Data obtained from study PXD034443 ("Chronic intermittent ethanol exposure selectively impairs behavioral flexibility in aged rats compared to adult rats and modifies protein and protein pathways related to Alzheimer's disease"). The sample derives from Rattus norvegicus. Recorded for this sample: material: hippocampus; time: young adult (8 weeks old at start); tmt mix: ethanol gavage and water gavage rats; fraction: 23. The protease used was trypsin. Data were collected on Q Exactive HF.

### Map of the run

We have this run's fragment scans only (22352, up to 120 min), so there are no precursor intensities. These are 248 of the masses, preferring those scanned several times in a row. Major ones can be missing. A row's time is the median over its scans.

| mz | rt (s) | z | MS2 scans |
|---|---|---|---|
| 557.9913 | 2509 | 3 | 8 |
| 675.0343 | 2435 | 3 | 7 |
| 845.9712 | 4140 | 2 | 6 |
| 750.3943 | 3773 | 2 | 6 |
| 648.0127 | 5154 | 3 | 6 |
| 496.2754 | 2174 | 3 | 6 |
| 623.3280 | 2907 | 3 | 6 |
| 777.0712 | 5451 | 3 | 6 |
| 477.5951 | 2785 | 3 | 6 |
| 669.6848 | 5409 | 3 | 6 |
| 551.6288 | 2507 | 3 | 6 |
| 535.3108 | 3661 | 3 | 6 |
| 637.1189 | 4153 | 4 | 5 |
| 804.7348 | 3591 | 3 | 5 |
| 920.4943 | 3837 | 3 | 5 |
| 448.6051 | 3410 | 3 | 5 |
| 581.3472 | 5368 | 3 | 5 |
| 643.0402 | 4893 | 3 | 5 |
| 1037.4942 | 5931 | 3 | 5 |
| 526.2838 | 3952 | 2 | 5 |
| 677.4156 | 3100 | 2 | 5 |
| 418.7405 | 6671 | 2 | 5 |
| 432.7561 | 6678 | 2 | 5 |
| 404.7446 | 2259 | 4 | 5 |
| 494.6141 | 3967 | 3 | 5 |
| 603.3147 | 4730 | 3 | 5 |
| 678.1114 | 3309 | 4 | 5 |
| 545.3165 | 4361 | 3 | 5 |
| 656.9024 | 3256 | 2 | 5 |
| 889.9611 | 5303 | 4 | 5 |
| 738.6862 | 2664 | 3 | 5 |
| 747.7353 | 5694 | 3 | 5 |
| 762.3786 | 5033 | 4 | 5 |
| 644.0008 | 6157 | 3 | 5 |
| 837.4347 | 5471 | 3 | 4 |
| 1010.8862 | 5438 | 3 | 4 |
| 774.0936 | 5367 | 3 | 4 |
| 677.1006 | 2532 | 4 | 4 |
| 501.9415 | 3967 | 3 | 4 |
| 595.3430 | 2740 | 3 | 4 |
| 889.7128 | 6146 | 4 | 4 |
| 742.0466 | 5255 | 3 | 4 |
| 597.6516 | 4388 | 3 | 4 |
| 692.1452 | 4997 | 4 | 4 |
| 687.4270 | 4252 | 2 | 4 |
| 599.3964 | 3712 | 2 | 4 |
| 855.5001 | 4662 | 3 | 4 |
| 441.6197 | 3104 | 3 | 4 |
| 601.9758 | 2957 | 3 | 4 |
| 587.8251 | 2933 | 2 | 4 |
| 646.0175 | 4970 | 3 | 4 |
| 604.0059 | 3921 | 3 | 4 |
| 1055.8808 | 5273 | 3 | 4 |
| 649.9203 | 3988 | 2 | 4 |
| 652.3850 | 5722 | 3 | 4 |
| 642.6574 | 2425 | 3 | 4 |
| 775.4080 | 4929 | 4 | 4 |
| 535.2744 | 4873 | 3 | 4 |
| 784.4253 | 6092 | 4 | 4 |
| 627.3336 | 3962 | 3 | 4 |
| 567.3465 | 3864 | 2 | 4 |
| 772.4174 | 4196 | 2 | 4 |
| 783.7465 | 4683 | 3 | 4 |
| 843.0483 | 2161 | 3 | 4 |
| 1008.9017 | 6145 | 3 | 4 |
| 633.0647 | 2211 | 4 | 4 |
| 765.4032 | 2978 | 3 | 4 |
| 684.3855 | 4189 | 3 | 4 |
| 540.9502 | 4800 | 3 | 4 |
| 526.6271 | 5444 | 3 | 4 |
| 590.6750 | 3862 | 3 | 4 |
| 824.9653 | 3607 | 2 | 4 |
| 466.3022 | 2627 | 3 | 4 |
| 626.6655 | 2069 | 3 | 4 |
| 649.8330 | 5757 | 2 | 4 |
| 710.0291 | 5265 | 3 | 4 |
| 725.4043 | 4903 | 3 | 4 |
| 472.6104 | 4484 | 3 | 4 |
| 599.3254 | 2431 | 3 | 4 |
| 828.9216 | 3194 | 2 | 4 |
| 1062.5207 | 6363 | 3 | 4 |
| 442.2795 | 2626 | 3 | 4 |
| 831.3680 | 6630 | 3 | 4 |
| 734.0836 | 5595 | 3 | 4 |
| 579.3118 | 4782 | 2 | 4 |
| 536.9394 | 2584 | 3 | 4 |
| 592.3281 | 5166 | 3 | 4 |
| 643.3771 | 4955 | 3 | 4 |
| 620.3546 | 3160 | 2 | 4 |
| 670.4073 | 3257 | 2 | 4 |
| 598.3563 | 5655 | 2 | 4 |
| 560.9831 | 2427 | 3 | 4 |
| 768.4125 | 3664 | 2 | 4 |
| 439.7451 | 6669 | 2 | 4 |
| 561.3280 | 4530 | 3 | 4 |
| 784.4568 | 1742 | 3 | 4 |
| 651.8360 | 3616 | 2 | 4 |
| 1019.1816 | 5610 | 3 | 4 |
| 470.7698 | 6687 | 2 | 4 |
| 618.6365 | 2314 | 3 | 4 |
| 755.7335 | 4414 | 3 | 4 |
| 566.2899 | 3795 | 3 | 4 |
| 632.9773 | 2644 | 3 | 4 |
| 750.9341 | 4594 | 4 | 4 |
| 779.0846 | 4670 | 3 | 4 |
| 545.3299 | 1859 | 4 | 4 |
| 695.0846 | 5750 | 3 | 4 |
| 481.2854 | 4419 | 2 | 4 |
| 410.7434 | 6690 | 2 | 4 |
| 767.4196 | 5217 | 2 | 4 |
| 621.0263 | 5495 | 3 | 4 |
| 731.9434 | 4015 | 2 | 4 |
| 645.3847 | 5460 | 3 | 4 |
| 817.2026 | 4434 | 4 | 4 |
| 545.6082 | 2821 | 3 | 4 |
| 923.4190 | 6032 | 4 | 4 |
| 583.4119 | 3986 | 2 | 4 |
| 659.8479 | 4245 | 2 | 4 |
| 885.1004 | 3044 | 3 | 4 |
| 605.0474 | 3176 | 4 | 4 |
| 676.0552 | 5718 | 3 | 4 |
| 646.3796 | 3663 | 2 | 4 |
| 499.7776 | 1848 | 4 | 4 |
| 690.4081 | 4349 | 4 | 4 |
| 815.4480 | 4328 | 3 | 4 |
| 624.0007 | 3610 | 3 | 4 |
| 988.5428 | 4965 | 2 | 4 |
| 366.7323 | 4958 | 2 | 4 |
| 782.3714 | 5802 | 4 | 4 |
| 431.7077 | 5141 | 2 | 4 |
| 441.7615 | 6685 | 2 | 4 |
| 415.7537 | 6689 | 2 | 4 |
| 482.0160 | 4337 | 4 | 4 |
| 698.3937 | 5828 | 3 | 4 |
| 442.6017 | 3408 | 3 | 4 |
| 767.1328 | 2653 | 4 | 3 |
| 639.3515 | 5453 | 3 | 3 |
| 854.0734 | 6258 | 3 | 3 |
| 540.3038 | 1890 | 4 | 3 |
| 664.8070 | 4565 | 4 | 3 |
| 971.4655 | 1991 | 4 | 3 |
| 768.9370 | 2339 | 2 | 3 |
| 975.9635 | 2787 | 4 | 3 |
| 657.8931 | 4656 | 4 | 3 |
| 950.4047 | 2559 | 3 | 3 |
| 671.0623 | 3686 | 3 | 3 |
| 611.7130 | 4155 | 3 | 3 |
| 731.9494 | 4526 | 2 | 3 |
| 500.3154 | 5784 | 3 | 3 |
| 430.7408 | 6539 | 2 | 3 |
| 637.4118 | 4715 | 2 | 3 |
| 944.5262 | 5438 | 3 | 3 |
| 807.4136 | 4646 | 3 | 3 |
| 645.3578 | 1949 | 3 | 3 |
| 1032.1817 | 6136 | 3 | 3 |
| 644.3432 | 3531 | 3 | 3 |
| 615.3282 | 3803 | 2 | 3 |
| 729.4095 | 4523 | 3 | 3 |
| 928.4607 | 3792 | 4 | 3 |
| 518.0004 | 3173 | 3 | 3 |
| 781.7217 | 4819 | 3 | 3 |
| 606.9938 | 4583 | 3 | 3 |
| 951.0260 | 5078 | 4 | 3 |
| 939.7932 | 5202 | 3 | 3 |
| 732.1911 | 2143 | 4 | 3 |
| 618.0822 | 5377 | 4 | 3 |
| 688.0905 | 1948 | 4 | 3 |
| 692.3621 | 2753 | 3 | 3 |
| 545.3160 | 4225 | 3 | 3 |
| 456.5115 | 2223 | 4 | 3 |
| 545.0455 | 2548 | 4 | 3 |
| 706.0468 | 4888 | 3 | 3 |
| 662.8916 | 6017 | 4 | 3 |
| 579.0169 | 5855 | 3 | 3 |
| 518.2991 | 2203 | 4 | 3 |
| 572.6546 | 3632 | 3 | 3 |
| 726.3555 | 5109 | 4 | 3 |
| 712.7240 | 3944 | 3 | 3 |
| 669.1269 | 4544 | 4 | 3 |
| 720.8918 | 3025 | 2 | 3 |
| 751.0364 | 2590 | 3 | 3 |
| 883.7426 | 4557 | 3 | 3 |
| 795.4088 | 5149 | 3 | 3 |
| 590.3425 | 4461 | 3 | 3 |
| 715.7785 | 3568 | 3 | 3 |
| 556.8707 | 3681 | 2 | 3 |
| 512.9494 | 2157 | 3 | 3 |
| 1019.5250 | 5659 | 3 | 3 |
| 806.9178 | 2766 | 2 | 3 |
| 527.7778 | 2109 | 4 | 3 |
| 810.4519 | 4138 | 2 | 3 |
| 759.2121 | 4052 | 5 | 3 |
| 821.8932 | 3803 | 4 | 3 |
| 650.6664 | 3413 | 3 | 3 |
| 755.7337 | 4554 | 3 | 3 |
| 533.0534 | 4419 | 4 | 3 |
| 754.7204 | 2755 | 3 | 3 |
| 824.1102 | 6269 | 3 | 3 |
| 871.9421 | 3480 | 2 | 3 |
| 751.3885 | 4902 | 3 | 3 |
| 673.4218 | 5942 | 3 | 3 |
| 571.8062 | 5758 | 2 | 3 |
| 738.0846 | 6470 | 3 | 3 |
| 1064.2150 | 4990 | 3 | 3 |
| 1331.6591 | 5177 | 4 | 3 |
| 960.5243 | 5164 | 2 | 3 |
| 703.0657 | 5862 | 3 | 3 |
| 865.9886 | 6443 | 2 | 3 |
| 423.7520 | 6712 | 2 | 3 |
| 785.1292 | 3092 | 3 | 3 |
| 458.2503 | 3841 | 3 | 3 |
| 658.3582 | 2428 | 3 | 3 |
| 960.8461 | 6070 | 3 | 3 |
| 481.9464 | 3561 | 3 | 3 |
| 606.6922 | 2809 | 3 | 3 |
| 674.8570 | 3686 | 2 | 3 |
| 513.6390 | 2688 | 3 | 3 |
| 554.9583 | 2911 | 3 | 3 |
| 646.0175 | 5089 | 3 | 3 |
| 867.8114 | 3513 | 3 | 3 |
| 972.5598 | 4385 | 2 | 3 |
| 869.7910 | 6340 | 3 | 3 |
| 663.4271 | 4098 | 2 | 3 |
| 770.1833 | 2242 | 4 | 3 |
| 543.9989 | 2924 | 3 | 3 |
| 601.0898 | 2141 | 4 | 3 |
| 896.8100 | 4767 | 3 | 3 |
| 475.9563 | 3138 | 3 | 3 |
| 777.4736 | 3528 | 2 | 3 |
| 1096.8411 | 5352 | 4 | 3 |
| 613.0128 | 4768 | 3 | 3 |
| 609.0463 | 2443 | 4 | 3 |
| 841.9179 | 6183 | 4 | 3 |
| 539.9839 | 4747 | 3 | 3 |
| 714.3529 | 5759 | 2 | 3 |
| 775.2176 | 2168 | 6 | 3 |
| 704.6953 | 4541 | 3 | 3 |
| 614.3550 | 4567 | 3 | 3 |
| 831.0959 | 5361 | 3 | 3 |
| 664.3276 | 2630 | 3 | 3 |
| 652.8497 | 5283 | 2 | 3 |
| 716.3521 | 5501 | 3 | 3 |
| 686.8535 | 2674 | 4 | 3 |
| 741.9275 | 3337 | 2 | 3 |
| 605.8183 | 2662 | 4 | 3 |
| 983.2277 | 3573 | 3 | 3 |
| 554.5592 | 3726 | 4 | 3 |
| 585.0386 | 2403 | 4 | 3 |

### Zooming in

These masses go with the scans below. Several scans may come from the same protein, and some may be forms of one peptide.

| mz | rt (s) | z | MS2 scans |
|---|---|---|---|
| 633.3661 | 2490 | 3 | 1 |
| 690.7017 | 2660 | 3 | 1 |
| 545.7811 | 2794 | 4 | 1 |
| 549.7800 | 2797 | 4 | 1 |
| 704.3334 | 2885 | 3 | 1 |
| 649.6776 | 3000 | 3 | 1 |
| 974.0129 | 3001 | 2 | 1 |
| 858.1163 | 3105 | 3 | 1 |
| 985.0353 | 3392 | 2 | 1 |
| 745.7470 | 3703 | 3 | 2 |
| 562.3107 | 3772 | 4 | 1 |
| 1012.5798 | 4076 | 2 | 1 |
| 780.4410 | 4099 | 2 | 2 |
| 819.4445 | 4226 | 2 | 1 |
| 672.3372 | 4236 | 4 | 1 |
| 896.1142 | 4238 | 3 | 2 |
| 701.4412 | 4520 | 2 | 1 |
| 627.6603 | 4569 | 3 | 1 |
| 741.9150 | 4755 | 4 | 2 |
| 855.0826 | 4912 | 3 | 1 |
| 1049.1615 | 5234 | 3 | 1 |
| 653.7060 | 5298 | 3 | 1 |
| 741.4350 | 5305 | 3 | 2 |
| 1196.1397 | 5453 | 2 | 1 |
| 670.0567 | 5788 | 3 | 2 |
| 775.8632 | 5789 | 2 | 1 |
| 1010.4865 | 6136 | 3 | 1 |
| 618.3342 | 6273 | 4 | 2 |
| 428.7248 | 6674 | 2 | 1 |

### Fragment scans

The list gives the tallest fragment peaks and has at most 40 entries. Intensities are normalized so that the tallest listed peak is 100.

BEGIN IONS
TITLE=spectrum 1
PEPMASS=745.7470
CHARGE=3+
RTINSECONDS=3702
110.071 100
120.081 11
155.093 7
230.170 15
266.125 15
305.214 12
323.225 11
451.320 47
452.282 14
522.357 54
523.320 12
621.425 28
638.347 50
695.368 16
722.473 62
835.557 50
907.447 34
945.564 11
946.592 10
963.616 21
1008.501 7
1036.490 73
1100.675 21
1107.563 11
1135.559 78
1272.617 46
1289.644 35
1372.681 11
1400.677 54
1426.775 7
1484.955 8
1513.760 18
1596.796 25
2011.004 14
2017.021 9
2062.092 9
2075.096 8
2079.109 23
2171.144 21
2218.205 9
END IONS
Call: (tmtpro)-FADGPDEVHQLTVAK(tmtpro)
Certainty: 0.99
From: Similar to acetyl-coA dehydrogenase-related (111.6 kD) (5G231) (Predicted) (RGD1310159_predicted, A6J1D4)
Peak annotations: [(110.071, "H immonium"), (1135.559, "b8"), (1036.490, "b7"), (722.473, "y4"), (522.357, "y2"), (1400.677, "b10"), (638.347, "b3"), (835.557, "y5"), (451.320, "y1"), (1272.617, "b9"), (907.447, "b6"), (621.425, "y3"), (1596.796, "b12-H2O"), (1100.675, "y7"), (963.616, "y6"), (1513.760, "b11"), (695.368, "b4"), (266.125, "HQ internal"), (452.282, "b1"), (523.320, "b2"), (305.214, "intact tag"), (120.081, "F immonium"), (1107.563, "a8"), (1372.681, "a10"), (946.592, "y6-NH3"), (1008.501, "a7"), (1426.775, "y10-NH3")]

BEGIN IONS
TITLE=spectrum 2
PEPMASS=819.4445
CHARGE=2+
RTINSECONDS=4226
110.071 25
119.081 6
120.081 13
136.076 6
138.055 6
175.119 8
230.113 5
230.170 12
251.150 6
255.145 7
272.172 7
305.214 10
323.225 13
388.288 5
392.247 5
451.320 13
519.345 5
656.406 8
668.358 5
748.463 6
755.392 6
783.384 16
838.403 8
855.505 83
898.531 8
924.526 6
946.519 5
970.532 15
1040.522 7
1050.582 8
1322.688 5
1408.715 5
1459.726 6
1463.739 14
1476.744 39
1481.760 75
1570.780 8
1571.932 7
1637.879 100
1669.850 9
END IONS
Call: (tmtpro)-SFEN(deam)SLGINVPR
Certainty: 0.99
From: UTP--glucose-1-phosphate uridylyltransferase (Ugp2, A0A9K3Y8H8)
Peak annotations: [(1637.879, "p"), (855.505, "y8"), (783.384, "b4"), (970.532, "y9"), (120.081, "F immonium"), (305.214, "intact tag"), (175.119, "y1"), (1040.522, "b7"), (272.172, "y2"), (255.145, "y2-NH3"), (755.392, "a4"), (668.358, "b3"), (392.247, "b1")]

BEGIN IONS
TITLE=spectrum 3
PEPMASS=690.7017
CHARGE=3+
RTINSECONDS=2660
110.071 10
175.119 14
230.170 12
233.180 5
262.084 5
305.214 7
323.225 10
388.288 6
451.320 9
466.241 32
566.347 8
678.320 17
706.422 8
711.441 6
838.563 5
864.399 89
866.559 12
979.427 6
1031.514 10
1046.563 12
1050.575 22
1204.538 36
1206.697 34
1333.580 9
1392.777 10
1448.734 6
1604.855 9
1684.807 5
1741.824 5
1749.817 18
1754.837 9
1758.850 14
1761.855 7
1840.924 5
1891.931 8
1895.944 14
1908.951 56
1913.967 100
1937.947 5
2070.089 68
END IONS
Call: (tmtpro)-K(tmtpro)EPQDWPDQYR
Certainty: 0.99
From: Melanoma-associated antigen E1 (Magee1, A1A5P9)
Peak annotations: [(864.399, "y6"), (2070.089, "p"), (1204.538, "y9"), (1206.697, "b5"), (466.241, "y3"), (678.320, "y5"), (175.119, "y1"), (866.559, "b2"), (1392.777, "b6"), (1333.580, "y10"), (1604.855, "b8"), (305.214, "intact tag"), (979.427, "y7"), (838.563, "a2")]

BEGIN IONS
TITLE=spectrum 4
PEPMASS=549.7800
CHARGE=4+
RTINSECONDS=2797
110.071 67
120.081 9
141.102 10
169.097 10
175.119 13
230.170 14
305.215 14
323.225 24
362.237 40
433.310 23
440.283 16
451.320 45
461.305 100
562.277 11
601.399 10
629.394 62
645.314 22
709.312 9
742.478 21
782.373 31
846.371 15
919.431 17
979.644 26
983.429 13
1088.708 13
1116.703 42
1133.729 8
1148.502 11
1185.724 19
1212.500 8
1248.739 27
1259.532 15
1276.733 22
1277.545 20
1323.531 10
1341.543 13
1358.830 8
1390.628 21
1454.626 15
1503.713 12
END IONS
Call: (tmtpro)-GVPALIENDHHM(ox)NC(cam)IR
Certainty: 0.99
From: Glycogen debranching enzyme (Agl, A6HVA9)
Peak annotations: [(461.305, "b2"), (110.071, "H immonium"), (629.394, "b4"), (362.237, "b1"), (782.373, "y6-CH4SO"), (433.310, "a2"), (645.314, "y5-CH4SO"), (742.478, "b5"), (1390.628, "y11-CH4SO"), (1277.545, "y10-CH4SO"), (919.431, "y7-CH4SO"), (846.371, "y6"), (1454.626, "y11"), (305.215, "intact tag"), (1341.543, "y10"), (983.429, "y7"), (175.119, "y1"), (1503.713, "y12-CH4SO"), (1148.502, "y9-CH4SO"), (562.277, "y4"), (1323.531, "y10-H2O"), (169.097, "PA internal"), (601.399, "a4"), (141.102, "PA-CO internal"), (709.312, "y5"), (1212.500, "y9")]

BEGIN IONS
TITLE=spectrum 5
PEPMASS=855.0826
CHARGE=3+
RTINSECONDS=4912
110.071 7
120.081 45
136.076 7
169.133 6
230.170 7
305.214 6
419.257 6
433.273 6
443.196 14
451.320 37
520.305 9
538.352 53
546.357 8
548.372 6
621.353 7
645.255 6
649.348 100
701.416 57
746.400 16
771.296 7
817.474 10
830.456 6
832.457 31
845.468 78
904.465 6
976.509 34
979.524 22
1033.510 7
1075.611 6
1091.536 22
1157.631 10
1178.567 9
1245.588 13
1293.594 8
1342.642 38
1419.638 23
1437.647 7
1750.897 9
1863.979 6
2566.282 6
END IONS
Call: (tmtpro)-NTEPVMDSDGSFFMYSK(tmtpro)
Certainty: 0.99
From: Ig gamma-2B chain C region (Igh-1a, P20761)
Peak annotations: [(649.348, "b3"), (845.468, "b5"), (701.416, "y3"), (538.352, "y2"), (120.081, "F immonium"), (451.320, "y1"), (976.509, "b6"), (832.457, "y4"), (1419.638, "b11-H2O"), (1091.536, "b7"), (979.524, "y5"), (746.400, "b4"), (443.196, "PVMD internal"), (817.474, "a5"), (1178.567, "b8"), (520.305, "b2"), (1293.594, "b9"), (136.076, "Y immonium"), (1437.647, "b11"), (621.353, "a3"), (645.255, "PVMDSD internal"), (305.214, "intact tag"), (419.257, "b1")]

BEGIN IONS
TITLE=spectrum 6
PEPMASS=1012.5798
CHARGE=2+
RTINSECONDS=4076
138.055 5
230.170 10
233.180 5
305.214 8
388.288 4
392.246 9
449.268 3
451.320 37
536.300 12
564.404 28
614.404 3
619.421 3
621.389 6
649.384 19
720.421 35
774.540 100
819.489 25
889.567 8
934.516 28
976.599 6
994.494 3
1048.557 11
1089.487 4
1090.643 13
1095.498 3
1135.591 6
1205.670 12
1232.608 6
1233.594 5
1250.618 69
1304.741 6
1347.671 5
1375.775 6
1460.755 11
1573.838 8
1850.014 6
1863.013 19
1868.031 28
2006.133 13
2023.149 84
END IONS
Call: (tmtpro)-SGSLAVDNSDPILK(tmtpro)
Certainty: 0.99
From: Glycogen debranching enzyme (Agl, A6HVA9)
Peak annotations: [(774.540, "y4"), (1250.618, "b10"), (451.320, "y1"), (720.421, "b5"), (564.404, "y2"), (934.516, "b7"), (819.489, "b6"), (649.384, "b4"), (1090.643, "y7"), (1205.670, "y8"), (536.300, "b3"), (1460.755, "b12"), (1048.557, "b8"), (392.246, "b1"), (1573.838, "b13"), (305.214, "intact tag"), (889.567, "y5"), (1375.775, "y10"), (621.389, "a4"), (1135.591, "b9"), (1304.741, "y9"), (1232.608, "b10-H2O"), (976.599, "y6"), (1233.594, "b10-NH3"), (1347.671, "b11"), (449.268, "b2")]

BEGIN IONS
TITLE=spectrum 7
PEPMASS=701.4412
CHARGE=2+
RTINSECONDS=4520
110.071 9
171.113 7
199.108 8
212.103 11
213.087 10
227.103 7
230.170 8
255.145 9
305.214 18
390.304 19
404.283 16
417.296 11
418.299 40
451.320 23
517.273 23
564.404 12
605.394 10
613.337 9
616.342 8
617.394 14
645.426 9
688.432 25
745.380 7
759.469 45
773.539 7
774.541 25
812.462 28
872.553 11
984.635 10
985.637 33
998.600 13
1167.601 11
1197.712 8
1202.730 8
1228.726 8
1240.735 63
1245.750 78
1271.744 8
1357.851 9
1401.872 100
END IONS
Call: (tmtpro)-VIQLLGTTPR
Certainty: 0.60
From: Focadhesin (Focad, F1LU27), if the peptide is right
Peak annotations: [(1401.872, "p"), (305.214, "intact tag"), (404.283, "b1"), (998.600, "y9"), (645.426, "b3"), (255.145, "y2-NH3")]

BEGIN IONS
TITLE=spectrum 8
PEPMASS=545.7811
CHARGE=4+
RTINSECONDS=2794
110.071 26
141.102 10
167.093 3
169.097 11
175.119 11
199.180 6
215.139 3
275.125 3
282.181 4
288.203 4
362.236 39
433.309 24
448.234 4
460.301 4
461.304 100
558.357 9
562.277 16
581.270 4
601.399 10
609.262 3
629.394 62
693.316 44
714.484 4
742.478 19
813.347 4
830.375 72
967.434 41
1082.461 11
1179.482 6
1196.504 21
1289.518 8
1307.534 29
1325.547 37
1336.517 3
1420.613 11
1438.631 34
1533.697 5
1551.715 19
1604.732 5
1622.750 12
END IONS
Against scan 4, the neutral mass is about 16.00 Da lighter. The peaks in common include that scan's b1, b2, b4, b5, y1 and y4. Moved by the same mass: scan 4's y5 to 693.316, y6 to 830.375, y7 to 967.434, y9 to 1196.504, y10 to 1325.547.
Call: (tmtpro)-GVPALIENDHHMNC(cam)IR
Certainty: 0.99
From: Glycogen debranching enzyme (Agl, A6HVA9)
Peak annotations: [(461.304, "b2"), (830.375, "y6"), (629.394, "b4"), (693.316, "y5"), (967.434, "y7"), (362.236, "b1"), (1325.547, "y10"), (1438.631, "y11"), (1307.534, "y10-H2O"), (110.071, "H immonium"), (433.309, "a2"), (1196.504, "y9"), (742.478, "b5"), (1551.715, "y12"), (562.277, "y4"), (1622.750, "y13"), (169.097, "PA internal"), (1420.613, "y11-H2O"), (175.119, "y1"), (1082.461, "y8"), (601.399, "a4"), (141.102, "PA-CO internal"), (558.357, "b3"), (1179.482, "y9-NH3"), (1533.697, "y12-H2O"), (1604.732, "y13-H2O"), (813.347, "y6-NH3"), (448.234, "y3"), (282.181, "PAL internal"), (288.203, "y2"), (714.484, "a5"), (275.125, "HH internal")]

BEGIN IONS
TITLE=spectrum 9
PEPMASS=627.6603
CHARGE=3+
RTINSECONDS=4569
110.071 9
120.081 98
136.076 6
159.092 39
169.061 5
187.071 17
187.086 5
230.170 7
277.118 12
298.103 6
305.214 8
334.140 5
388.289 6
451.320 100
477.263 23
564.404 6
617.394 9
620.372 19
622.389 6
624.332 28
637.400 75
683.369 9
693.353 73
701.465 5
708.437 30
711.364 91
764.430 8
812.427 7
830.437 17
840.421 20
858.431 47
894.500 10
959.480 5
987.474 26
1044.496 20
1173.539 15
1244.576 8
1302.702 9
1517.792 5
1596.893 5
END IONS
Call: (tmtpro)-GDFSFEGEAWK(tmtpro)
Certainty: 0.99
From: Ribosomal protein S6 kinase (Rps6ka5, D3ZY17)
Peak annotations: [(451.320, "y1"), (120.081, "F immonium"), (711.364, "b4"), (637.400, "y2"), (693.353, "b4-H2O"), (858.431, "b5"), (159.092, "W immonium"), (708.437, "y3"), (624.332, "b3"), (987.474, "b6"), (477.263, "b2"), (840.421, "b5-H2O"), (1044.496, "b7"), (620.372, "y2-NH3"), (187.071, "EG internal"), (830.437, "a5"), (1173.539, "b8"), (277.118, "FE internal"), (894.500, "y5"), (683.369, "a4"), (305.214, "intact tag"), (1244.576, "b9"), (169.061, "EG-H2O internal"), (334.140, "FEG internal"), (959.480, "a6")]

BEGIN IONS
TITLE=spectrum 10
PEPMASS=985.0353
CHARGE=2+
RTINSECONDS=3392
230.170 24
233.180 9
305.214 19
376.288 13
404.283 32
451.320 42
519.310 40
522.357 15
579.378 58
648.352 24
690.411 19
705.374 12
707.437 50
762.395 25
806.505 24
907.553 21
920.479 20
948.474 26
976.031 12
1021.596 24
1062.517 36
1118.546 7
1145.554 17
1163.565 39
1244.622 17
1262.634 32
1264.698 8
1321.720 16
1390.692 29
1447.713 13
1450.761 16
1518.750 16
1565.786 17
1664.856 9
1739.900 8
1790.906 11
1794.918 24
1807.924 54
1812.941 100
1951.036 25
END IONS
Call: (tmtpro)-VDEGGWNTVQGAK(tmtpro)
Certainty: 0.99
From: Eukaryotic translation initiation factor 4 gamma, 3 (Eif4g3, A0A8I6A378)
Peak annotations: [(579.378, "y3"), (707.437, "y4"), (451.320, "y1"), (519.310, "b2"), (1163.565, "b8"), (1062.517, "b7"), (404.283, "b1"), (1262.634, "b9"), (1390.692, "b10"), (948.474, "b6"), (762.395, "b5"), (1021.596, "y7"), (648.352, "b3"), (806.505, "y5"), (907.553, "y6"), (920.479, "a6"), (305.214, "intact tag"), (690.411, "y4-NH3"), (1565.786, "y12"), (1244.622, "b9-H2O"), (1145.554, "b8-H2O"), (1321.720, "y10"), (1450.761, "y11"), (1518.750, "b12"), (522.357, "y2"), (376.288, "a1"), (1447.713, "b11"), (705.374, "b4"), (976.031, "p-H2O++"), (1264.698, "y9")]

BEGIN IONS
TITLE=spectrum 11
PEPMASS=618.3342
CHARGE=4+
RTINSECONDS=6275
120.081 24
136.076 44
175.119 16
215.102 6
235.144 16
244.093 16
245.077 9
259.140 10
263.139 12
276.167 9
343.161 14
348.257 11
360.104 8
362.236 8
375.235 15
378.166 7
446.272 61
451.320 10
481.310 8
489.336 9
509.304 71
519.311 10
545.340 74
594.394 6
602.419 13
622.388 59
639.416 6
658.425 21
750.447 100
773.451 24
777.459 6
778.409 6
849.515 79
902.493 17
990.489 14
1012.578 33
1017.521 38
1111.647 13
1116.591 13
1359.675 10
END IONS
Call: (tmtpro)-GFIQVYVDQVDEDIVAVTR
Certainty: 0.99
From: Glycogen debranching enzyme (Agl, A6HVA9)
Peak annotations: [(750.447, "b4"), (849.515, "b5"), (545.340, "y5"), (509.304, "b2"), (446.272, "y4"), (622.388, "b3"), (136.076, "Y immonium"), (1017.521, "y9"), (1012.578, "b6"), (773.451, "y7"), (120.081, "F immonium"), (658.425, "y6"), (902.493, "y8"), (244.093, "DQ internal"), (235.144, "VY-CO internal"), (175.119, "y1"), (375.235, "y3"), (343.161, "VDQ internal"), (1111.647, "b7"), (1116.591, "y10"), (263.139, "VY internal"), (1359.675, "y12"), (259.140, "y2-NH3"), (276.167, "y2"), (245.077, "DE internal"), (481.310, "a2"), (362.236, "b1"), (360.104, "DED internal"), (378.166, "YVD internal"), (594.394, "a3"), (215.102, "VD internal")]

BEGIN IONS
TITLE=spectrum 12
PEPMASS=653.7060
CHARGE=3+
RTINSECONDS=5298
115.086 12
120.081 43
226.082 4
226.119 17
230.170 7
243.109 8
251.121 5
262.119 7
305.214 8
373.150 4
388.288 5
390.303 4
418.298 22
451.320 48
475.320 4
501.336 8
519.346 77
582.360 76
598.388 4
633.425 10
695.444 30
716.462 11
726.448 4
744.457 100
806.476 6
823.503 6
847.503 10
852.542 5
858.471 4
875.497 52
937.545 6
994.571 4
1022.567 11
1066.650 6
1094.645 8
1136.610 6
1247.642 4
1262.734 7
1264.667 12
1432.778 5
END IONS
Call: (tmtpro)-LTPQMFNQLMK(tmtpro)
Certainty: 0.99
From: Eukaryotic translation initiation factor 4 gamma, 3 (Eif4g3, A0A8I6A378)
Peak annotations: [(744.457, "b4"), (519.346, "b2"), (582.360, "y2"), (875.497, "b5"), (451.320, "y1"), (120.081, "F immonium"), (695.444, "y3"), (418.298, "b1"), (226.119, "PQ internal"), (1264.667, "b8"), (1022.567, "b6"), (716.462, "a4"), (847.503, "a5"), (305.214, "intact tag"), (243.109, "NQ internal"), (501.336, "b2-H2O"), (262.119, "FN internal"), (806.476, "y4-NH3"), (1136.610, "b7"), (823.503, "y4"), (937.545, "y5"), (390.303, "a1"), (598.388, "b3-H2O"), (726.448, "b4-H2O"), (994.571, "a6"), (858.471, "b5-NH3"), (1247.642, "b8-NH3")]

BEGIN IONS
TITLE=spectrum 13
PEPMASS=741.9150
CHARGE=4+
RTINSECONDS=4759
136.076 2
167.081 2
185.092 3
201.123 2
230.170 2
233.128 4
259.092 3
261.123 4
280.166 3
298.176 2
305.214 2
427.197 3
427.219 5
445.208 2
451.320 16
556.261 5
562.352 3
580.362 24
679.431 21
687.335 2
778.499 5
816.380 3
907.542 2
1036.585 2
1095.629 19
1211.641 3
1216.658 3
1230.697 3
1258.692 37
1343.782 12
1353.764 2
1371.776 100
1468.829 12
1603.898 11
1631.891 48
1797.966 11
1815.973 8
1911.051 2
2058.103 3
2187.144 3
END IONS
Call: (tmtpro)-NK(tmtpro)EDYIPYPSIEEVVEK(tmtpro)
Certainty: 0.99
From: RAP1 GTPase activating protein 2 (Rap1gap2, A0A8I6AMZ1)
Peak annotations: [(1371.776, "b6"), (1631.891, "b8"), (1258.692, "b5"), (580.362, "y2"), (679.431, "y3"), (1095.629, "b4"), (451.320, "y1"), (1343.782, "a6"), (1468.829, "b7"), (1797.966, "b10-H2O"), (1603.898, "a8"), (1815.973, "b10"), (778.499, "y4"), (427.219, "PSIE internal"), (556.261, "PSIEE internal"), (261.123, "PY internal"), (233.128, "PY-CO internal"), (562.352, "y2-H2O"), (280.166, "PSI-H2O internal"), (185.092, "PS internal"), (259.092, "EE internal"), (2187.144, "b13"), (1230.697, "a5"), (2058.103, "b12"), (687.335, "PYPSIE internal"), (1353.764, "b6-H2O"), (167.081, "PS-H2O internal"), (1036.585, "y6"), (907.542, "y5"), (136.076, "Y immonium"), (1911.051, "b11-H2O"), (201.123, "SI internal"), (445.208, "PYPS internal"), (298.176, "PSI internal"), (305.214, "intact tag")]

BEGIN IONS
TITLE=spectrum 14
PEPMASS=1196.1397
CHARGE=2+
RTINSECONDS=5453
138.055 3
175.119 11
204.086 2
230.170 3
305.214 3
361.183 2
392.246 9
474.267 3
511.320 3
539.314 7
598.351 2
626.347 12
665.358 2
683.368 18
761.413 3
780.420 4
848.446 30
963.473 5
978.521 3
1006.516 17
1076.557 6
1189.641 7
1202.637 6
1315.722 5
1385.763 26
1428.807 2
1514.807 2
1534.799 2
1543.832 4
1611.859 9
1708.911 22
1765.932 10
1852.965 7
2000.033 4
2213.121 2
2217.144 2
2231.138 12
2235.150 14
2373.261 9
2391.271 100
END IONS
Call: (tmtpro)-SFSGPPEPVLLDSSSILADR
Certainty: 0.99
From: Protein transport protein SEC23 (Sec23a, F7F6X6)
Peak annotations: [(2391.271, "p"), (848.446, "y8"), (1385.763, "y13"), (1708.911, "y16"), (683.368, "b4"), (1006.516, "b7"), (626.347, "b3"), (175.119, "y1"), (1765.932, "y17"), (1611.859, "y15"), (392.246, "b1"), (539.314, "b2"), (1189.641, "y11"), (1852.965, "y18"), (1202.637, "b9"), (1076.557, "y10"), (963.473, "y9"), (1315.722, "b10"), (1543.832, "b12"), (780.420, "b5"), (2000.033, "y19"), (978.521, "a7"), (761.413, "y7"), (305.214, "intact tag"), (511.320, "a2"), (474.267, "y4"), (1428.807, "b11"), (2217.144, "b19"), (665.358, "b4-H2O"), (598.351, "a3"), (1514.807, "y14"), (361.183, "y3")]

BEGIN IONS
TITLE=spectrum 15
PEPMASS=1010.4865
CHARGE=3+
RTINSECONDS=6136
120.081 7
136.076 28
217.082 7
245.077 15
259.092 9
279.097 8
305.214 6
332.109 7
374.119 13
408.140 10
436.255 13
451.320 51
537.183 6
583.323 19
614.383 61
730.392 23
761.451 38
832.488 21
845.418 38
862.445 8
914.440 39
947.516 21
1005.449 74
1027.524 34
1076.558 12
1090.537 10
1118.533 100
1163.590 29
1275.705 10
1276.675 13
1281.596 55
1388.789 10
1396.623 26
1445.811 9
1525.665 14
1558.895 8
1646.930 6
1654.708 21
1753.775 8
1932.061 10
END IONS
Call: (tmtpro)-MFFDC(cam)LYDEEVISEDAFYK(tmtpro)
Certainty: 0.99
From: Eukaryotic translation initiation factor 4 gamma, 3 (Eif4g3, A0A8I6A378)
Peak annotations: [(1118.533, "b6"), (1005.449, "b5"), (614.383, "y2"), (1281.596, "b7"), (451.320, "y1"), (761.451, "y3"), (845.418, "b4"), (1163.590, "y7"), (136.076, "Y immonium"), (1396.623, "b8"), (730.392, "b3"), (1654.708, "b10"), (832.488, "y4"), (947.516, "y5"), (583.323, "b2"), (245.077, "DE internal"), (1525.665, "b9"), (1276.675, "y8"), (436.255, "b1"), (374.119, "DEE internal"), (1076.558, "y6"), (1090.537, "a6"), (408.140, "YDE internal"), (259.092, "EE internal"), (279.097, "YD internal"), (1753.775, "b11"), (120.081, "F immonium"), (332.109, "SED internal"), (217.082, "SE internal"), (305.214, "intact tag"), (537.183, "YDEE internal")]

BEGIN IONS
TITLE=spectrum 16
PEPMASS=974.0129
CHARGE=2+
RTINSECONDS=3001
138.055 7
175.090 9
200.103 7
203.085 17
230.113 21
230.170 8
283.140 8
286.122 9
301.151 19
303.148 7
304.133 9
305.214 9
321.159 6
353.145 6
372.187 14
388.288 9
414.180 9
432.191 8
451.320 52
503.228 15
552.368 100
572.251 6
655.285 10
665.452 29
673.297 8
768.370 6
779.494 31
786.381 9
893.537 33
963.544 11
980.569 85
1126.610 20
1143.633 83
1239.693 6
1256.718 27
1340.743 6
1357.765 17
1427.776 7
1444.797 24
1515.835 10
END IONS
Call: MATQASTLYSNNITK(tmtpro)
Certainty: 0.99
From: proton-translocating NAD(P)(+) transhydrogenase (Nnt, A0A8I6A0P0)
Peak annotations: [(552.368, "y2"), (980.569, "y6"), (1143.633, "y7"), (451.320, "y1"), (893.537, "y5"), (779.494, "y4"), (665.452, "y3"), (1256.718, "y8"), (1444.797, "y10"), (230.113, "TQ internal"), (1126.610, "y7-NH3"), (301.151, "ATQ internal"), (1357.765, "y9"), (203.085, "b2"), (503.228, "b5"), (372.187, "ATQA internal"), (963.544, "y6-NH3"), (1515.835, "y11"), (305.214, "intact tag"), (175.090, "a2"), (286.122, "b3-H2O"), (304.133, "b3"), (414.180, "b4-H2O"), (786.381, "b8-H2O"), (432.191, "b4"), (673.297, "b7-H2O"), (283.140, "ATQ-H2O internal"), (1427.776, "y10-NH3"), (200.103, "QA internal"), (1239.693, "y8-NH3"), (572.251, "b6-H2O"), (1340.743, "y9-NH3")]

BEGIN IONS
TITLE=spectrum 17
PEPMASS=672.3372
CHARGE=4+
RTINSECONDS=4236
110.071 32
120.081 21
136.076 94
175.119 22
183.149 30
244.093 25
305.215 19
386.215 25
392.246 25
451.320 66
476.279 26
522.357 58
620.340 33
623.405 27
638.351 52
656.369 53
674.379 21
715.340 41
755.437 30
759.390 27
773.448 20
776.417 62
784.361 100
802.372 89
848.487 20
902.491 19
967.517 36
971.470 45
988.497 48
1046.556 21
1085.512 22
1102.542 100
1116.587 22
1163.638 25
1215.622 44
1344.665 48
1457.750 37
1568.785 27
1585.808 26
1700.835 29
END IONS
Call: (tmtpro)-SC(cam)YSLADQLELNPDFSRPNR
Certainty: 0.99
From: Glycogen debranching enzyme (Agl, A6HVA9)
Peak annotations: [(784.361, "b4-H2O"), (1102.542, "y9"), (136.076, "Y immonium"), (802.372, "b4"), (776.417, "y6"), (1344.665, "y11"), (988.497, "y8"), (971.470, "y8-NH3"), (1215.622, "y10"), (715.340, "b3"), (1457.750, "y12"), (1700.835, "y14"), (1568.785, "y13-NH3"), (759.390, "y6-NH3"), (1585.808, "y13"), (392.246, "b1"), (386.215, "y3"), (244.093, "DQ internal"), (1085.512, "y9-NH3"), (175.119, "y1"), (120.081, "F immonium"), (305.215, "intact tag")]

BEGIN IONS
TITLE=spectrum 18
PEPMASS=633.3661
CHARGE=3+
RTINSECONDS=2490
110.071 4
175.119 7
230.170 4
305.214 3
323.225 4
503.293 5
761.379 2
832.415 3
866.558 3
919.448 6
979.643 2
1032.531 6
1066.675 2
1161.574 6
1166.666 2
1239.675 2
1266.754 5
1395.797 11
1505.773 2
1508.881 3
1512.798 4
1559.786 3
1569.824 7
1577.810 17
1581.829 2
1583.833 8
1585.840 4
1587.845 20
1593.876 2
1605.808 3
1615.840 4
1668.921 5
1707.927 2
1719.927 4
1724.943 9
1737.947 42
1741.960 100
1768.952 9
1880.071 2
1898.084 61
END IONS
Call: (tmtpro)-K(tmtpro)ELSAEELSQR
Certainty: 0.99
From: Eukaryotic translation initiation factor 4 gamma, 3 (Eif4g3, A0A8I6A378)
Peak annotations: [(1898.084, "p"), (1395.797, "b7"), (175.119, "y1"), (1161.574, "y10"), (919.448, "y8"), (1032.531, "y9"), (503.293, "y4"), (1266.754, "b6"), (866.558, "b2"), (1508.881, "b8"), (832.415, "y7"), (305.214, "intact tag"), (1066.675, "b4"), (979.643, "b3"), (761.379, "y6")]

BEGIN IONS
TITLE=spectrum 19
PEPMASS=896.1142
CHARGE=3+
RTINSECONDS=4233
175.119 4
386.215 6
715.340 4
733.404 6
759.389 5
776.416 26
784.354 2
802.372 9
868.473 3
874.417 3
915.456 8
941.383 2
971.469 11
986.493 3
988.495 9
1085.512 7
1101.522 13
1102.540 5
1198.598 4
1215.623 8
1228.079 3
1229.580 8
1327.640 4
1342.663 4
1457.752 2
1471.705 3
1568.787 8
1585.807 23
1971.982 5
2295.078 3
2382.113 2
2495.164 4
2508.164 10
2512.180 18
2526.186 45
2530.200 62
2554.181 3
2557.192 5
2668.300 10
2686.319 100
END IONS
The same neutral mass as scan 17, at another charge and at about the same time. Shared peaks include scan 17's y1, y3, y6, y8, y9, y10, y12 and y13.
Call: (tmtpro)-SC(cam)YSLADQLELNPDFSRPNR
Certainty: 0.99
From: Glycogen debranching enzyme (Agl, A6HVA9)
Peak annotations: [(2686.319, "p"), (776.416, "y6"), (1585.807, "y13"), (1101.522, "b7"), (971.469, "y8-NH3"), (802.372, "b4"), (988.495, "y8"), (1229.580, "b8"), (1568.787, "y13-NH3"), (1215.623, "y10"), (915.456, "b5"), (1085.512, "y9-NH3"), (386.215, "y3"), (759.389, "y6-NH3"), (1971.982, "y17"), (1102.540, "y9"), (1342.663, "b9"), (175.119, "y1"), (1198.598, "y10-NH3"), (2495.164, "b19-NH3"), (715.340, "b3"), (1327.640, "y11-NH3"), (1471.705, "b10"), (986.493, "b6"), (2295.078, "y19"), (874.417, "y7-NH3"), (1457.752, "y12")]

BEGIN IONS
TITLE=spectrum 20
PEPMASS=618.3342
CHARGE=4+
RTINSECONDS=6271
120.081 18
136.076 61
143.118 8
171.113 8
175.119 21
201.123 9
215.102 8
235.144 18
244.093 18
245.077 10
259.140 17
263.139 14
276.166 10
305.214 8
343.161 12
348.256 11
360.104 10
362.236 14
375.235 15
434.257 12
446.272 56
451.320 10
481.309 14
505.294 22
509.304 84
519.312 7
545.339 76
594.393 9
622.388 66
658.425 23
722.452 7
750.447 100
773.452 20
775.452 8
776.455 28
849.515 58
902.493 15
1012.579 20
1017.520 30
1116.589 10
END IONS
The same precursor as scan 11 and at about the same time. Recurring here: scan 11's y3, y4, y5, y6, y7, y8, y9 and y10.
Call: (tmtpro)-GFIQVYVDQVDEDIVAVTR
Certainty: 0.99
From: Glycogen debranching enzyme (Agl, A6HVA9)
Peak annotations: [(750.447, "b4"), (509.304, "b2"), (545.339, "y5"), (622.388, "b3"), (136.076, "Y immonium"), (849.515, "b5"), (446.272, "y4"), (1017.520, "y9"), (658.425, "y6"), (175.119, "y1"), (773.452, "y7"), (1012.579, "b6"), (244.093, "DQ internal"), (120.081, "F immonium"), (235.144, "VY-CO internal"), (259.140, "y2-NH3"), (902.493, "y8"), (375.235, "y3"), (481.309, "a2"), (362.236, "b1"), (263.139, "VY internal"), (343.161, "VDQ internal"), (245.077, "DE internal"), (360.104, "DED internal"), (1116.589, "y10"), (276.166, "y2"), (201.123, "VT internal"), (594.393, "a3"), (171.113, "VA internal"), (143.118, "VA-CO internal"), (215.102, "VD internal"), (305.214, "intact tag"), (722.452, "a4")]

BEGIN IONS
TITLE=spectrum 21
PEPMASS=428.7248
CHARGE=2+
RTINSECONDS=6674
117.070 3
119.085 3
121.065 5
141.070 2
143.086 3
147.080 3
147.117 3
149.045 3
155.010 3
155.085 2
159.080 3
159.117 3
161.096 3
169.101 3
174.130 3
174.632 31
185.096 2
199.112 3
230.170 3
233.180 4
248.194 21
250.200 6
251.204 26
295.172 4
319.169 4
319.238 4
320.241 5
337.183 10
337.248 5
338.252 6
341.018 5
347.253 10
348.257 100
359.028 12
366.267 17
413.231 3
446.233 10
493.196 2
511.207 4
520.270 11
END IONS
Call: unassigned

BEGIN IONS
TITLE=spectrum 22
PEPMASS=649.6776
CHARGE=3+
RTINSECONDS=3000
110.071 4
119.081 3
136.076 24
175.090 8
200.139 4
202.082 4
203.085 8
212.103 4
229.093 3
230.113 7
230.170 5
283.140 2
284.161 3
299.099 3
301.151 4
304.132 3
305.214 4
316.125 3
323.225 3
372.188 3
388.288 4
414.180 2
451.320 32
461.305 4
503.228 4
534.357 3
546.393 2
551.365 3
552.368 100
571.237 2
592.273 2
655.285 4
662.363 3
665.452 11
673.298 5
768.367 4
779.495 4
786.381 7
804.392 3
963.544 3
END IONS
The same neutral mass as scan 16, in a different charge state and at about the same time. The peaks in common include scan 16's b2, b3, b5, y1, y2, y3 and y4.
Call: MATQASTLYSNNITK(tmtpro)
Certainty: 0.99
From: proton-translocating NAD(P)(+) transhydrogenase (Nnt, A0A8I6A0P0)
Peak annotations: [(552.368, "y2"), (451.320, "y1"), (136.076, "Y immonium"), (665.452, "y3"), (175.090, "a2"), (203.085, "b2"), (786.381, "b8-H2O"), (230.113, "TQ internal"), (673.298, "b7-H2O"), (305.214, "intact tag"), (301.151, "ATQ internal"), (503.228, "b5"), (212.103, "TQ-H2O internal"), (202.082, "SN internal"), (779.495, "y4"), (963.544, "y6-NH3"), (304.132, "b3"), (316.125, "SNN internal"), (229.093, "NN internal"), (804.392, "b8"), (372.188, "ATQA internal"), (534.357, "y2-H2O"), (283.140, "ATQ-H2O internal"), (414.180, "b4-H2O")]

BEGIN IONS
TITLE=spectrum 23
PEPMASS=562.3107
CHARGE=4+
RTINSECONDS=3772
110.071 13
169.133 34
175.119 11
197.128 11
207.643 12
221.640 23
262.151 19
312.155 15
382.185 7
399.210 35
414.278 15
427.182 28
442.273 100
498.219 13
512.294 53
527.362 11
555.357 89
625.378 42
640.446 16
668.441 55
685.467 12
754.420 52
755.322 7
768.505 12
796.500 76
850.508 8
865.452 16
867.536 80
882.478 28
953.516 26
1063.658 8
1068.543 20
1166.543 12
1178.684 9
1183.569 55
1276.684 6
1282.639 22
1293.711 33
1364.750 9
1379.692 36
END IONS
Call: (tmtpro)-HLLQAPVDDAQEILHSR
Certainty: 0.99
From: Protein transport protein SEC23 (Sec23a, F7F6X6)
Peak annotations: [(442.273, "b1"), (555.357, "b2"), (867.536, "b5"), (796.500, "b4"), (668.441, "b3"), (1183.569, "y10"), (512.294, "y4"), (754.420, "y6"), (625.378, "y5"), (1379.692, "y12"), (399.210, "y3"), (169.133, "PV-CO internal"), (1293.711, "b9"), (882.478, "y7"), (427.182, "PVDD internal"), (953.516, "y8"), (221.640, "b1++"), (1282.639, "y11"), (1068.543, "y9"), (262.151, "y2"), (865.452, "y7-NH3"), (640.446, "a3"), (414.278, "a1"), (312.155, "PVD internal"), (110.071, "H immonium"), (498.219, "PVDDA internal"), (768.505, "a4"), (1166.543, "y10-NH3"), (197.128, "PV internal"), (527.362, "a2"), (175.119, "y1"), (1178.684, "b8"), (1364.750, "b10"), (1063.658, "b7"), (850.508, "b5-NH3"), (382.185, "y3-NH3"), (1276.684, "b9-NH3")]

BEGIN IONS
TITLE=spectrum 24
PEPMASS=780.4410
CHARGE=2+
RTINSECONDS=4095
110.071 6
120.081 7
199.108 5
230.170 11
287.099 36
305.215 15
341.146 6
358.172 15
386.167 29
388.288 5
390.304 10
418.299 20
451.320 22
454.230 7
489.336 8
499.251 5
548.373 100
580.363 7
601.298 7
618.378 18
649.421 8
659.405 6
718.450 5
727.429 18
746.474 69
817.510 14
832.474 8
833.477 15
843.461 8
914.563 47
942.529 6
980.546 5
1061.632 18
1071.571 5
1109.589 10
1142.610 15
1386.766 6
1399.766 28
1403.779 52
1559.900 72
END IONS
Call: DGNVIFPAPTPK(tmtpro)
Certainty: 0.99
From: proton-translocating NAD(P)(+) transhydrogenase (Nnt, A0A8I6A0P0)
Peak annotations: [(548.373, "y2"), (746.474, "y4"), (914.563, "y6"), (287.099, "b3"), (386.167, "b4"), (451.320, "y1"), (1061.632, "y7"), (358.172, "a4"), (305.215, "intact tag"), (817.510, "y5"), (649.421, "y3"), (120.081, "F immonium"), (199.108, "PT internal"), (499.251, "b5")]

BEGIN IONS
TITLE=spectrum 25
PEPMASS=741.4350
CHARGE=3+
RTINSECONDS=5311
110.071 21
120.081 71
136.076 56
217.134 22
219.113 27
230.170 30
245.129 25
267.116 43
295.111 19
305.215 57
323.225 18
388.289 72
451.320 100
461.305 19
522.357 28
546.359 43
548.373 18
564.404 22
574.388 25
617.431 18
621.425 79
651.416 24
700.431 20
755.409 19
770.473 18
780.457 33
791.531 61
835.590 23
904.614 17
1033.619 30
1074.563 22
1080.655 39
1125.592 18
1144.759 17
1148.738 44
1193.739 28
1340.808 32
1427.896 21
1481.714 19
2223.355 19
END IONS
Call: YMEAFK(tmtpro)PFLGIGLK(tmtpro)
Certainty: 0.99
From: Importin subunit beta-1 (Kpnb1, P52296)
Peak annotations: [(451.320, "y1"), (621.425, "y3"), (120.081, "F immonium"), (791.531, "y5"), (305.215, "intact tag"), (136.076, "Y immonium"), (1148.738, "y8"), (267.116, "a2"), (780.457, "EAFK(tmtpro) internal"), (219.113, "AF internal"), (245.129, "PF internal"), (651.416, "AFK(tmtpro) internal"), (217.134, "PF-CO internal"), (1074.563, "b6"), (564.404, "y2"), (295.111, "b2"), (904.614, "y6")]

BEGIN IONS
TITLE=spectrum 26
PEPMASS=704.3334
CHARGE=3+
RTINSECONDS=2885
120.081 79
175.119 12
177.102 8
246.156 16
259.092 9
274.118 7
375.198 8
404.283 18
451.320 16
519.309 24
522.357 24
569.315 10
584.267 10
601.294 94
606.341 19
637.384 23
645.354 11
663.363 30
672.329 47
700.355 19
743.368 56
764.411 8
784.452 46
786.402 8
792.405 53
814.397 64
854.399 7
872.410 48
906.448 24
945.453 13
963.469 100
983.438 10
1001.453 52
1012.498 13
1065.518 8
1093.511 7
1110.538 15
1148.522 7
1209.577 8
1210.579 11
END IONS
Call: (tmtpro)-VDSGENGFEEAAPEEAR
Certainty: 0.99
From: Chloride intracellular channel protein 6 (Clic6, Q811Q2)
Peak annotations: [(963.469, "b7"), (601.294, "y5"), (120.081, "F immonium"), (743.368, "y7"), (792.405, "b5"), (1001.453, "y9"), (872.410, "y8"), (672.329, "y6"), (663.363, "b4"), (519.309, "b2"), (906.448, "b6"), (606.341, "b3"), (404.283, "b1"), (246.156, "y2"), (1110.538, "b8"), (945.453, "b7-H2O"), (175.119, "y1"), (645.354, "b4-H2O"), (983.438, "y9-H2O"), (584.267, "y5-NH3"), (259.092, "EE internal"), (375.198, "y3"), (764.411, "a5"), (854.399, "y8-H2O"), (1148.522, "y10"), (1093.511, "b8-NH3")]

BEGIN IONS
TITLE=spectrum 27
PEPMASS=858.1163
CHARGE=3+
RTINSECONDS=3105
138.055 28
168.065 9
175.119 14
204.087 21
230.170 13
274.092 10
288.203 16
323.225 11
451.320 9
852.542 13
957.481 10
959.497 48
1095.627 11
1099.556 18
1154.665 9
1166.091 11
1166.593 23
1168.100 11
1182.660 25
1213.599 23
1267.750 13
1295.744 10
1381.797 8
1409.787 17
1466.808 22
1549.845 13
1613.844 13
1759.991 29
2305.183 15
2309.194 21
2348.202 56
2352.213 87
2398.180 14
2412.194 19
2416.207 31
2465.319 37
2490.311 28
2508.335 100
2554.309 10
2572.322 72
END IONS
Call: (tmtpro)-K(tmtpro)DENSINGM(ox)PNMTVELR
Certainty: 0.98
From: Glycogen debranching enzyme (Agl, A6HVA9)
Peak annotations: [(2572.322, "p"), (959.497, "y8"), (1182.660, "b5"), (1213.599, "y11-CH4SO"), (1466.808, "b8"), (1099.556, "y10-CH4SO"), (1409.787, "b7"), (288.203, "y2"), (175.119, "y1"), (1549.845, "b9-CH4SO"), (1267.750, "a6"), (852.542, "b2"), (1613.844, "b9"), (1095.627, "b4"), (1295.744, "b6"), (1154.665, "a5"), (1381.797, "a7")]

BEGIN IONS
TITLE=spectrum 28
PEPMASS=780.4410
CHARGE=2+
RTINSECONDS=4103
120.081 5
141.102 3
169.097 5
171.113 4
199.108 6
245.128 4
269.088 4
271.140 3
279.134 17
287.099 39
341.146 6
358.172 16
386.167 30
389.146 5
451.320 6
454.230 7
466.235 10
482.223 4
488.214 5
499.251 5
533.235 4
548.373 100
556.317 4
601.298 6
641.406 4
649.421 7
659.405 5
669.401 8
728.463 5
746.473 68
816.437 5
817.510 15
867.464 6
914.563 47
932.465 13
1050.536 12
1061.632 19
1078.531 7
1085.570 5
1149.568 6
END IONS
Same precursor as scan 24 and at about the same time. The peaks in common include that scan's b5, y1, y2, y3, y4, y5, y6 and y7.
Call: DGNVIFPAPTPK(tmtpro)
Certainty: 0.99
From: proton-translocating NAD(P)(+) transhydrogenase (Nnt, A0A8I6A0P0)
Peak annotations: [(548.373, "y2"), (746.473, "y4"), (914.563, "y6"), (287.099, "b3"), (386.167, "b4"), (1061.632, "y7"), (358.172, "a4"), (817.510, "y5"), (649.421, "y3"), (451.320, "y1"), (199.108, "PT internal"), (499.251, "b5"), (728.463, "y4-H2O"), (169.097, "PA internal"), (120.081, "F immonium"), (482.223, "b5-NH3"), (245.128, "FP internal"), (171.113, "PT-CO internal"), (269.088, "b3-H2O"), (271.140, "GNV internal"), (141.102, "PA-CO internal")]

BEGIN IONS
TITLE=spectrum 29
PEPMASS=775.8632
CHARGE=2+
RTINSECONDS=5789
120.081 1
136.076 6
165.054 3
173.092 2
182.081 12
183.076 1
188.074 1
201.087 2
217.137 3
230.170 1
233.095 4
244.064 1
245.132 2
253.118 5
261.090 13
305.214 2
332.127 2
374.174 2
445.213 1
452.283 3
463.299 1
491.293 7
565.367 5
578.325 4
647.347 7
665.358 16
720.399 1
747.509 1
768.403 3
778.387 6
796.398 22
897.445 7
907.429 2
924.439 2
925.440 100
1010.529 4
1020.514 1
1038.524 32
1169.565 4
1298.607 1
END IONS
Call: (tmtpro)-WSAM(ox)EIMEAY
Certainty: 0.70
Alternative assignments: (tmtpro)-W(ox)SAMEIMEAY (0.30)
Too few site-determining ions to place the modification firmly.
From: Voltage-gated potassium channel subunit beta-1 (Kcnab1, P63144)
Peak annotations, assuming the first: [(925.440, "b5"), (1038.524, "b6"), (796.398, "b4"), (261.090, "ME internal"), (182.081, "y1"), (897.445, "a5"), (491.293, "b1"), (136.076, "Y immonium"), (778.387, "b4-H2O"), (253.118, "y2"), (578.325, "b2"), (233.095, "ME-CO internal"), (1010.529, "a6"), (1169.565, "b7"), (768.403, "a4"), (217.137, "IM-CO internal"), (332.127, "MEA internal"), (245.132, "IM internal"), (173.092, "EA-CO internal"), (305.214, "intact tag"), (201.087, "EA internal"), (374.174, "EIM internal"), (907.429, "b5-H2O"), (463.299, "a1"), (1298.607, "b8"), (1020.514, "b6-H2O"), (183.076, "EA-H2O internal"), (445.213, "IMEA internal")]

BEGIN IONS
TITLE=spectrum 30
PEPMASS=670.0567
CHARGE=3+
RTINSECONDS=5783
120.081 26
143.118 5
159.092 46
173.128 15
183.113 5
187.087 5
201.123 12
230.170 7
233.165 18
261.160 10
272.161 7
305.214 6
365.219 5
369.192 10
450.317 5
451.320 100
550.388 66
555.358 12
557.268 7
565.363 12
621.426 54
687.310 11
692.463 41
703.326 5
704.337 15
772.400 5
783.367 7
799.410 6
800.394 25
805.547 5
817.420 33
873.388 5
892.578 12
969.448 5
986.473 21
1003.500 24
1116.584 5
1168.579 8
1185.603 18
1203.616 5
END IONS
Call: IFNTNNLWISLAAVK(tmtpro)
Certainty: 0.99
From: UTP--glucose-1-phosphate uridylyltransferase (Ugp2, A0A9K3Y8H8)
Peak annotations: [(451.320, "y1"), (550.388, "y2"), (621.426, "y3"), (159.092, "W immonium"), (692.463, "y4"), (817.420, "b7"), (120.081, "F immonium"), (800.394, "b7-NH3"), (1003.500, "b8"), (986.473, "b8-NH3"), (1185.603, "b10-H2O"), (233.165, "a2"), (704.337, "b6"), (173.128, "IS-CO internal"), (892.578, "y6"), (201.123, "IS internal"), (687.310, "b6-NH3"), (261.160, "b2"), (272.161, "SLA internal"), (799.410, "b7-H2O"), (305.214, "intact tag"), (1203.616, "b10"), (805.547, "y5"), (183.113, "IS-H2O internal"), (1116.584, "b9")]

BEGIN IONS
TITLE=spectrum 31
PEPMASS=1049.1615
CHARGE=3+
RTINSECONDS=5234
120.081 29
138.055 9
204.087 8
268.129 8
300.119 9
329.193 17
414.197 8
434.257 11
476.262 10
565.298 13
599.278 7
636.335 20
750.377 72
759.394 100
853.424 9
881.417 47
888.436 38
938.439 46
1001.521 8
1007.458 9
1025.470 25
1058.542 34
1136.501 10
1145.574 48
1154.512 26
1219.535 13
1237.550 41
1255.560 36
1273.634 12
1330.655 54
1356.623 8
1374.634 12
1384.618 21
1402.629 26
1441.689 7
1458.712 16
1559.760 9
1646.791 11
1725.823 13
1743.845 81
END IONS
Call: (tmtpro)-EMANMGSETFPSTQGQSGIEPWFGPR
Certainty: 0.99
From: G protein-coupled receptor associated sorting protein 2 (Gprasp2, D4A542)
Peak annotations: [(759.394, "y6"), (1743.845, "y16"), (750.377, "b4"), (1330.655, "y12"), (1145.574, "y10"), (881.417, "b5"), (938.439, "b6"), (1237.550, "b9-H2O"), (888.436, "y7"), (1255.560, "b9"), (1058.542, "y9"), (120.081, "F immonium"), (1154.512, "b8"), (1402.629, "b10"), (1025.470, "b7"), (1384.618, "b10-H2O"), (636.335, "b3"), (329.193, "y3"), (1458.712, "y13"), (565.298, "b2"), (1725.823, "y16-H2O"), (1273.634, "y11"), (1374.634, "a10"), (434.257, "b1"), (1646.791, "y15"), (1136.501, "b8-H2O"), (476.262, "y4"), (853.424, "a5"), (1007.458, "b7-H2O"), (1559.760, "y14"), (1356.623, "y25++"), (414.197, "PSTQ internal"), (1001.521, "y8"), (1441.689, "y13-NH3"), (599.278, "PSTQGQ internal")]

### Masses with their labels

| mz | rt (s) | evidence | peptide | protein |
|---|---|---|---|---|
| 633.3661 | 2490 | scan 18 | (tmtpro)-K(tmtpro)ELSAEELSQR | Eif4g3 |
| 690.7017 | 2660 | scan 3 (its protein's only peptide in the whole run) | (tmtpro)-K(tmtpro)EPQDWPDQYR | Magee1 (rests on one peptide) |
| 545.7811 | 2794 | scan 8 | (tmtpro)-GVPALIENDHHMNC(cam)IR | Agl |
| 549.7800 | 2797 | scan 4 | (tmtpro)-GVPALIENDHHM(ox)NC(cam)IR | Agl |
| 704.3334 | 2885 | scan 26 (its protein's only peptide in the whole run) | (tmtpro)-VDSGENGFEEAAPEEAR | Clic6 (rests on one peptide) |
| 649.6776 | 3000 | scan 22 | MATQASTLYSNNITK(tmtpro) | Nnt |
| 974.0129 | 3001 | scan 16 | MATQASTLYSNNITK(tmtpro) | Nnt |
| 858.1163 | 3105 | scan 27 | (tmtpro)-K(tmtpro)DENSINGM(ox)PNMTVELR | Agl |
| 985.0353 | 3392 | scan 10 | (tmtpro)-VDEGGWNTVQGAK(tmtpro) | Eif4g3 |
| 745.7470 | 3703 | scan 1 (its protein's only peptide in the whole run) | (tmtpro)-FADGPDEVHQLTVAK(tmtpro) | Similar to acetyl-coA dehydrogenase-related (111.6 kD) (5G231) (Predicted) (A6J1D4) (rests on one peptide) |
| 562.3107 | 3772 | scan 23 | (tmtpro)-HLLQAPVDDAQEILHSR | Sec23a |
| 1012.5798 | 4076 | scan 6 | (tmtpro)-SGSLAVDNSDPILK(tmtpro) | Agl |
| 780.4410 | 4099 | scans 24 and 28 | DGNVIFPAPTPK(tmtpro) | Nnt |
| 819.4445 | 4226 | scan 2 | (tmtpro)-SFEN(deam)SLGINVPR | Ugp2 |
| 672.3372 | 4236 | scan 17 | (tmtpro)-SC(cam)YSLADQLELNPDFSRPNR | Agl |
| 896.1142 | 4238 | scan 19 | (tmtpro)-SC(cam)YSLADQLELNPDFSRPNR | Agl |
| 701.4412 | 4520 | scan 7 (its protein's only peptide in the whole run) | (tmtpro)-VIQLLGTTPR (uncertain) | Focad, if the peptide is right (rests on one peptide) |
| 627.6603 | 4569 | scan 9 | (tmtpro)-GDFSFEGEAWK(tmtpro) | Rps6ka5 |
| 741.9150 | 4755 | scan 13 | (tmtpro)-NK(tmtpro)EDYIPYPSIEEVVEK(tmtpro) | Rap1gap2 |
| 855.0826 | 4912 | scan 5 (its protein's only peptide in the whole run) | (tmtpro)-NTEPVMDSDGSFFMYSK(tmtpro) | Igh-1a (rests on one peptide) |
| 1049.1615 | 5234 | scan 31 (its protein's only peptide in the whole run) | (tmtpro)-EMANMGSETFPSTQGQSGIEPWFGPR | Gprasp2 (rests on one peptide) |
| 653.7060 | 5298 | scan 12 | (tmtpro)-LTPQMFNQLMK(tmtpro) | Eif4g3 |
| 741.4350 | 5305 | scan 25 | YMEAFK(tmtpro)PFLGIGLK(tmtpro) | Kpnb1 |
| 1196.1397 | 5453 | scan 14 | (tmtpro)-SFSGPPEPVLLDSSSILADR | Sec23a |
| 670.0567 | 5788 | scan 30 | IFNTNNLWISLAAVK(tmtpro) | Ugp2 |
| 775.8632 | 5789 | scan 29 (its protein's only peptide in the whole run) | (tmtpro)-WSAM(ox)EIMEAY (site uncertain) | Kcnab1 (rests on one peptide) |
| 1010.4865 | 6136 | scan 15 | (tmtpro)-MFFDC(cam)LYDEEVISEDAFYK(tmtpro) | Eif4g3 |
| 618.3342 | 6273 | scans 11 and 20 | (tmtpro)-GFIQVYVDQVDEDIVAVTR | Agl |
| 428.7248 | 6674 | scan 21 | unknown | - |

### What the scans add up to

- Scans 2 and 30: 2 peptides of UTP--glucose-1-phosphate uridylyltransferase (Ugp2, A0A9K3Y8H8). These scans cover residues 326-340 and 378-389 of its 508 residues.
- Scans 4, 6, 8, 11, 17, 19, 20 and 27: 5 peptides of Glycogen debranching enzyme (Agl, A6HVA9). These scans cover residues 171-190, 270-285, 716-734, 791-807 and 876-889 of its 1532 residues.
- Scans 10, 12, 15 and 18: 4 peptides of Eukaryotic translation initiation factor 4 gamma, 3 (Eif4g3, A0A8I6A378). These scans cover residues 950-960, 1215-1227, 1603-1613 and 1714-1732 of its 1769 residues.
- Scans 14 and 23: 2 peptides of Protein transport protein SEC23 (Sec23a, F7F6X6). These scans cover residues 627-646 and 683-699 of its 765 residues.
- Scans 16, 22, 24 and 28: 2 peptides of proton-translocating NAD(P)(+) transhydrogenase (Nnt, A0A8I6A0P0). These scans cover residues 435-449 and 486-497 of its 1141 residues.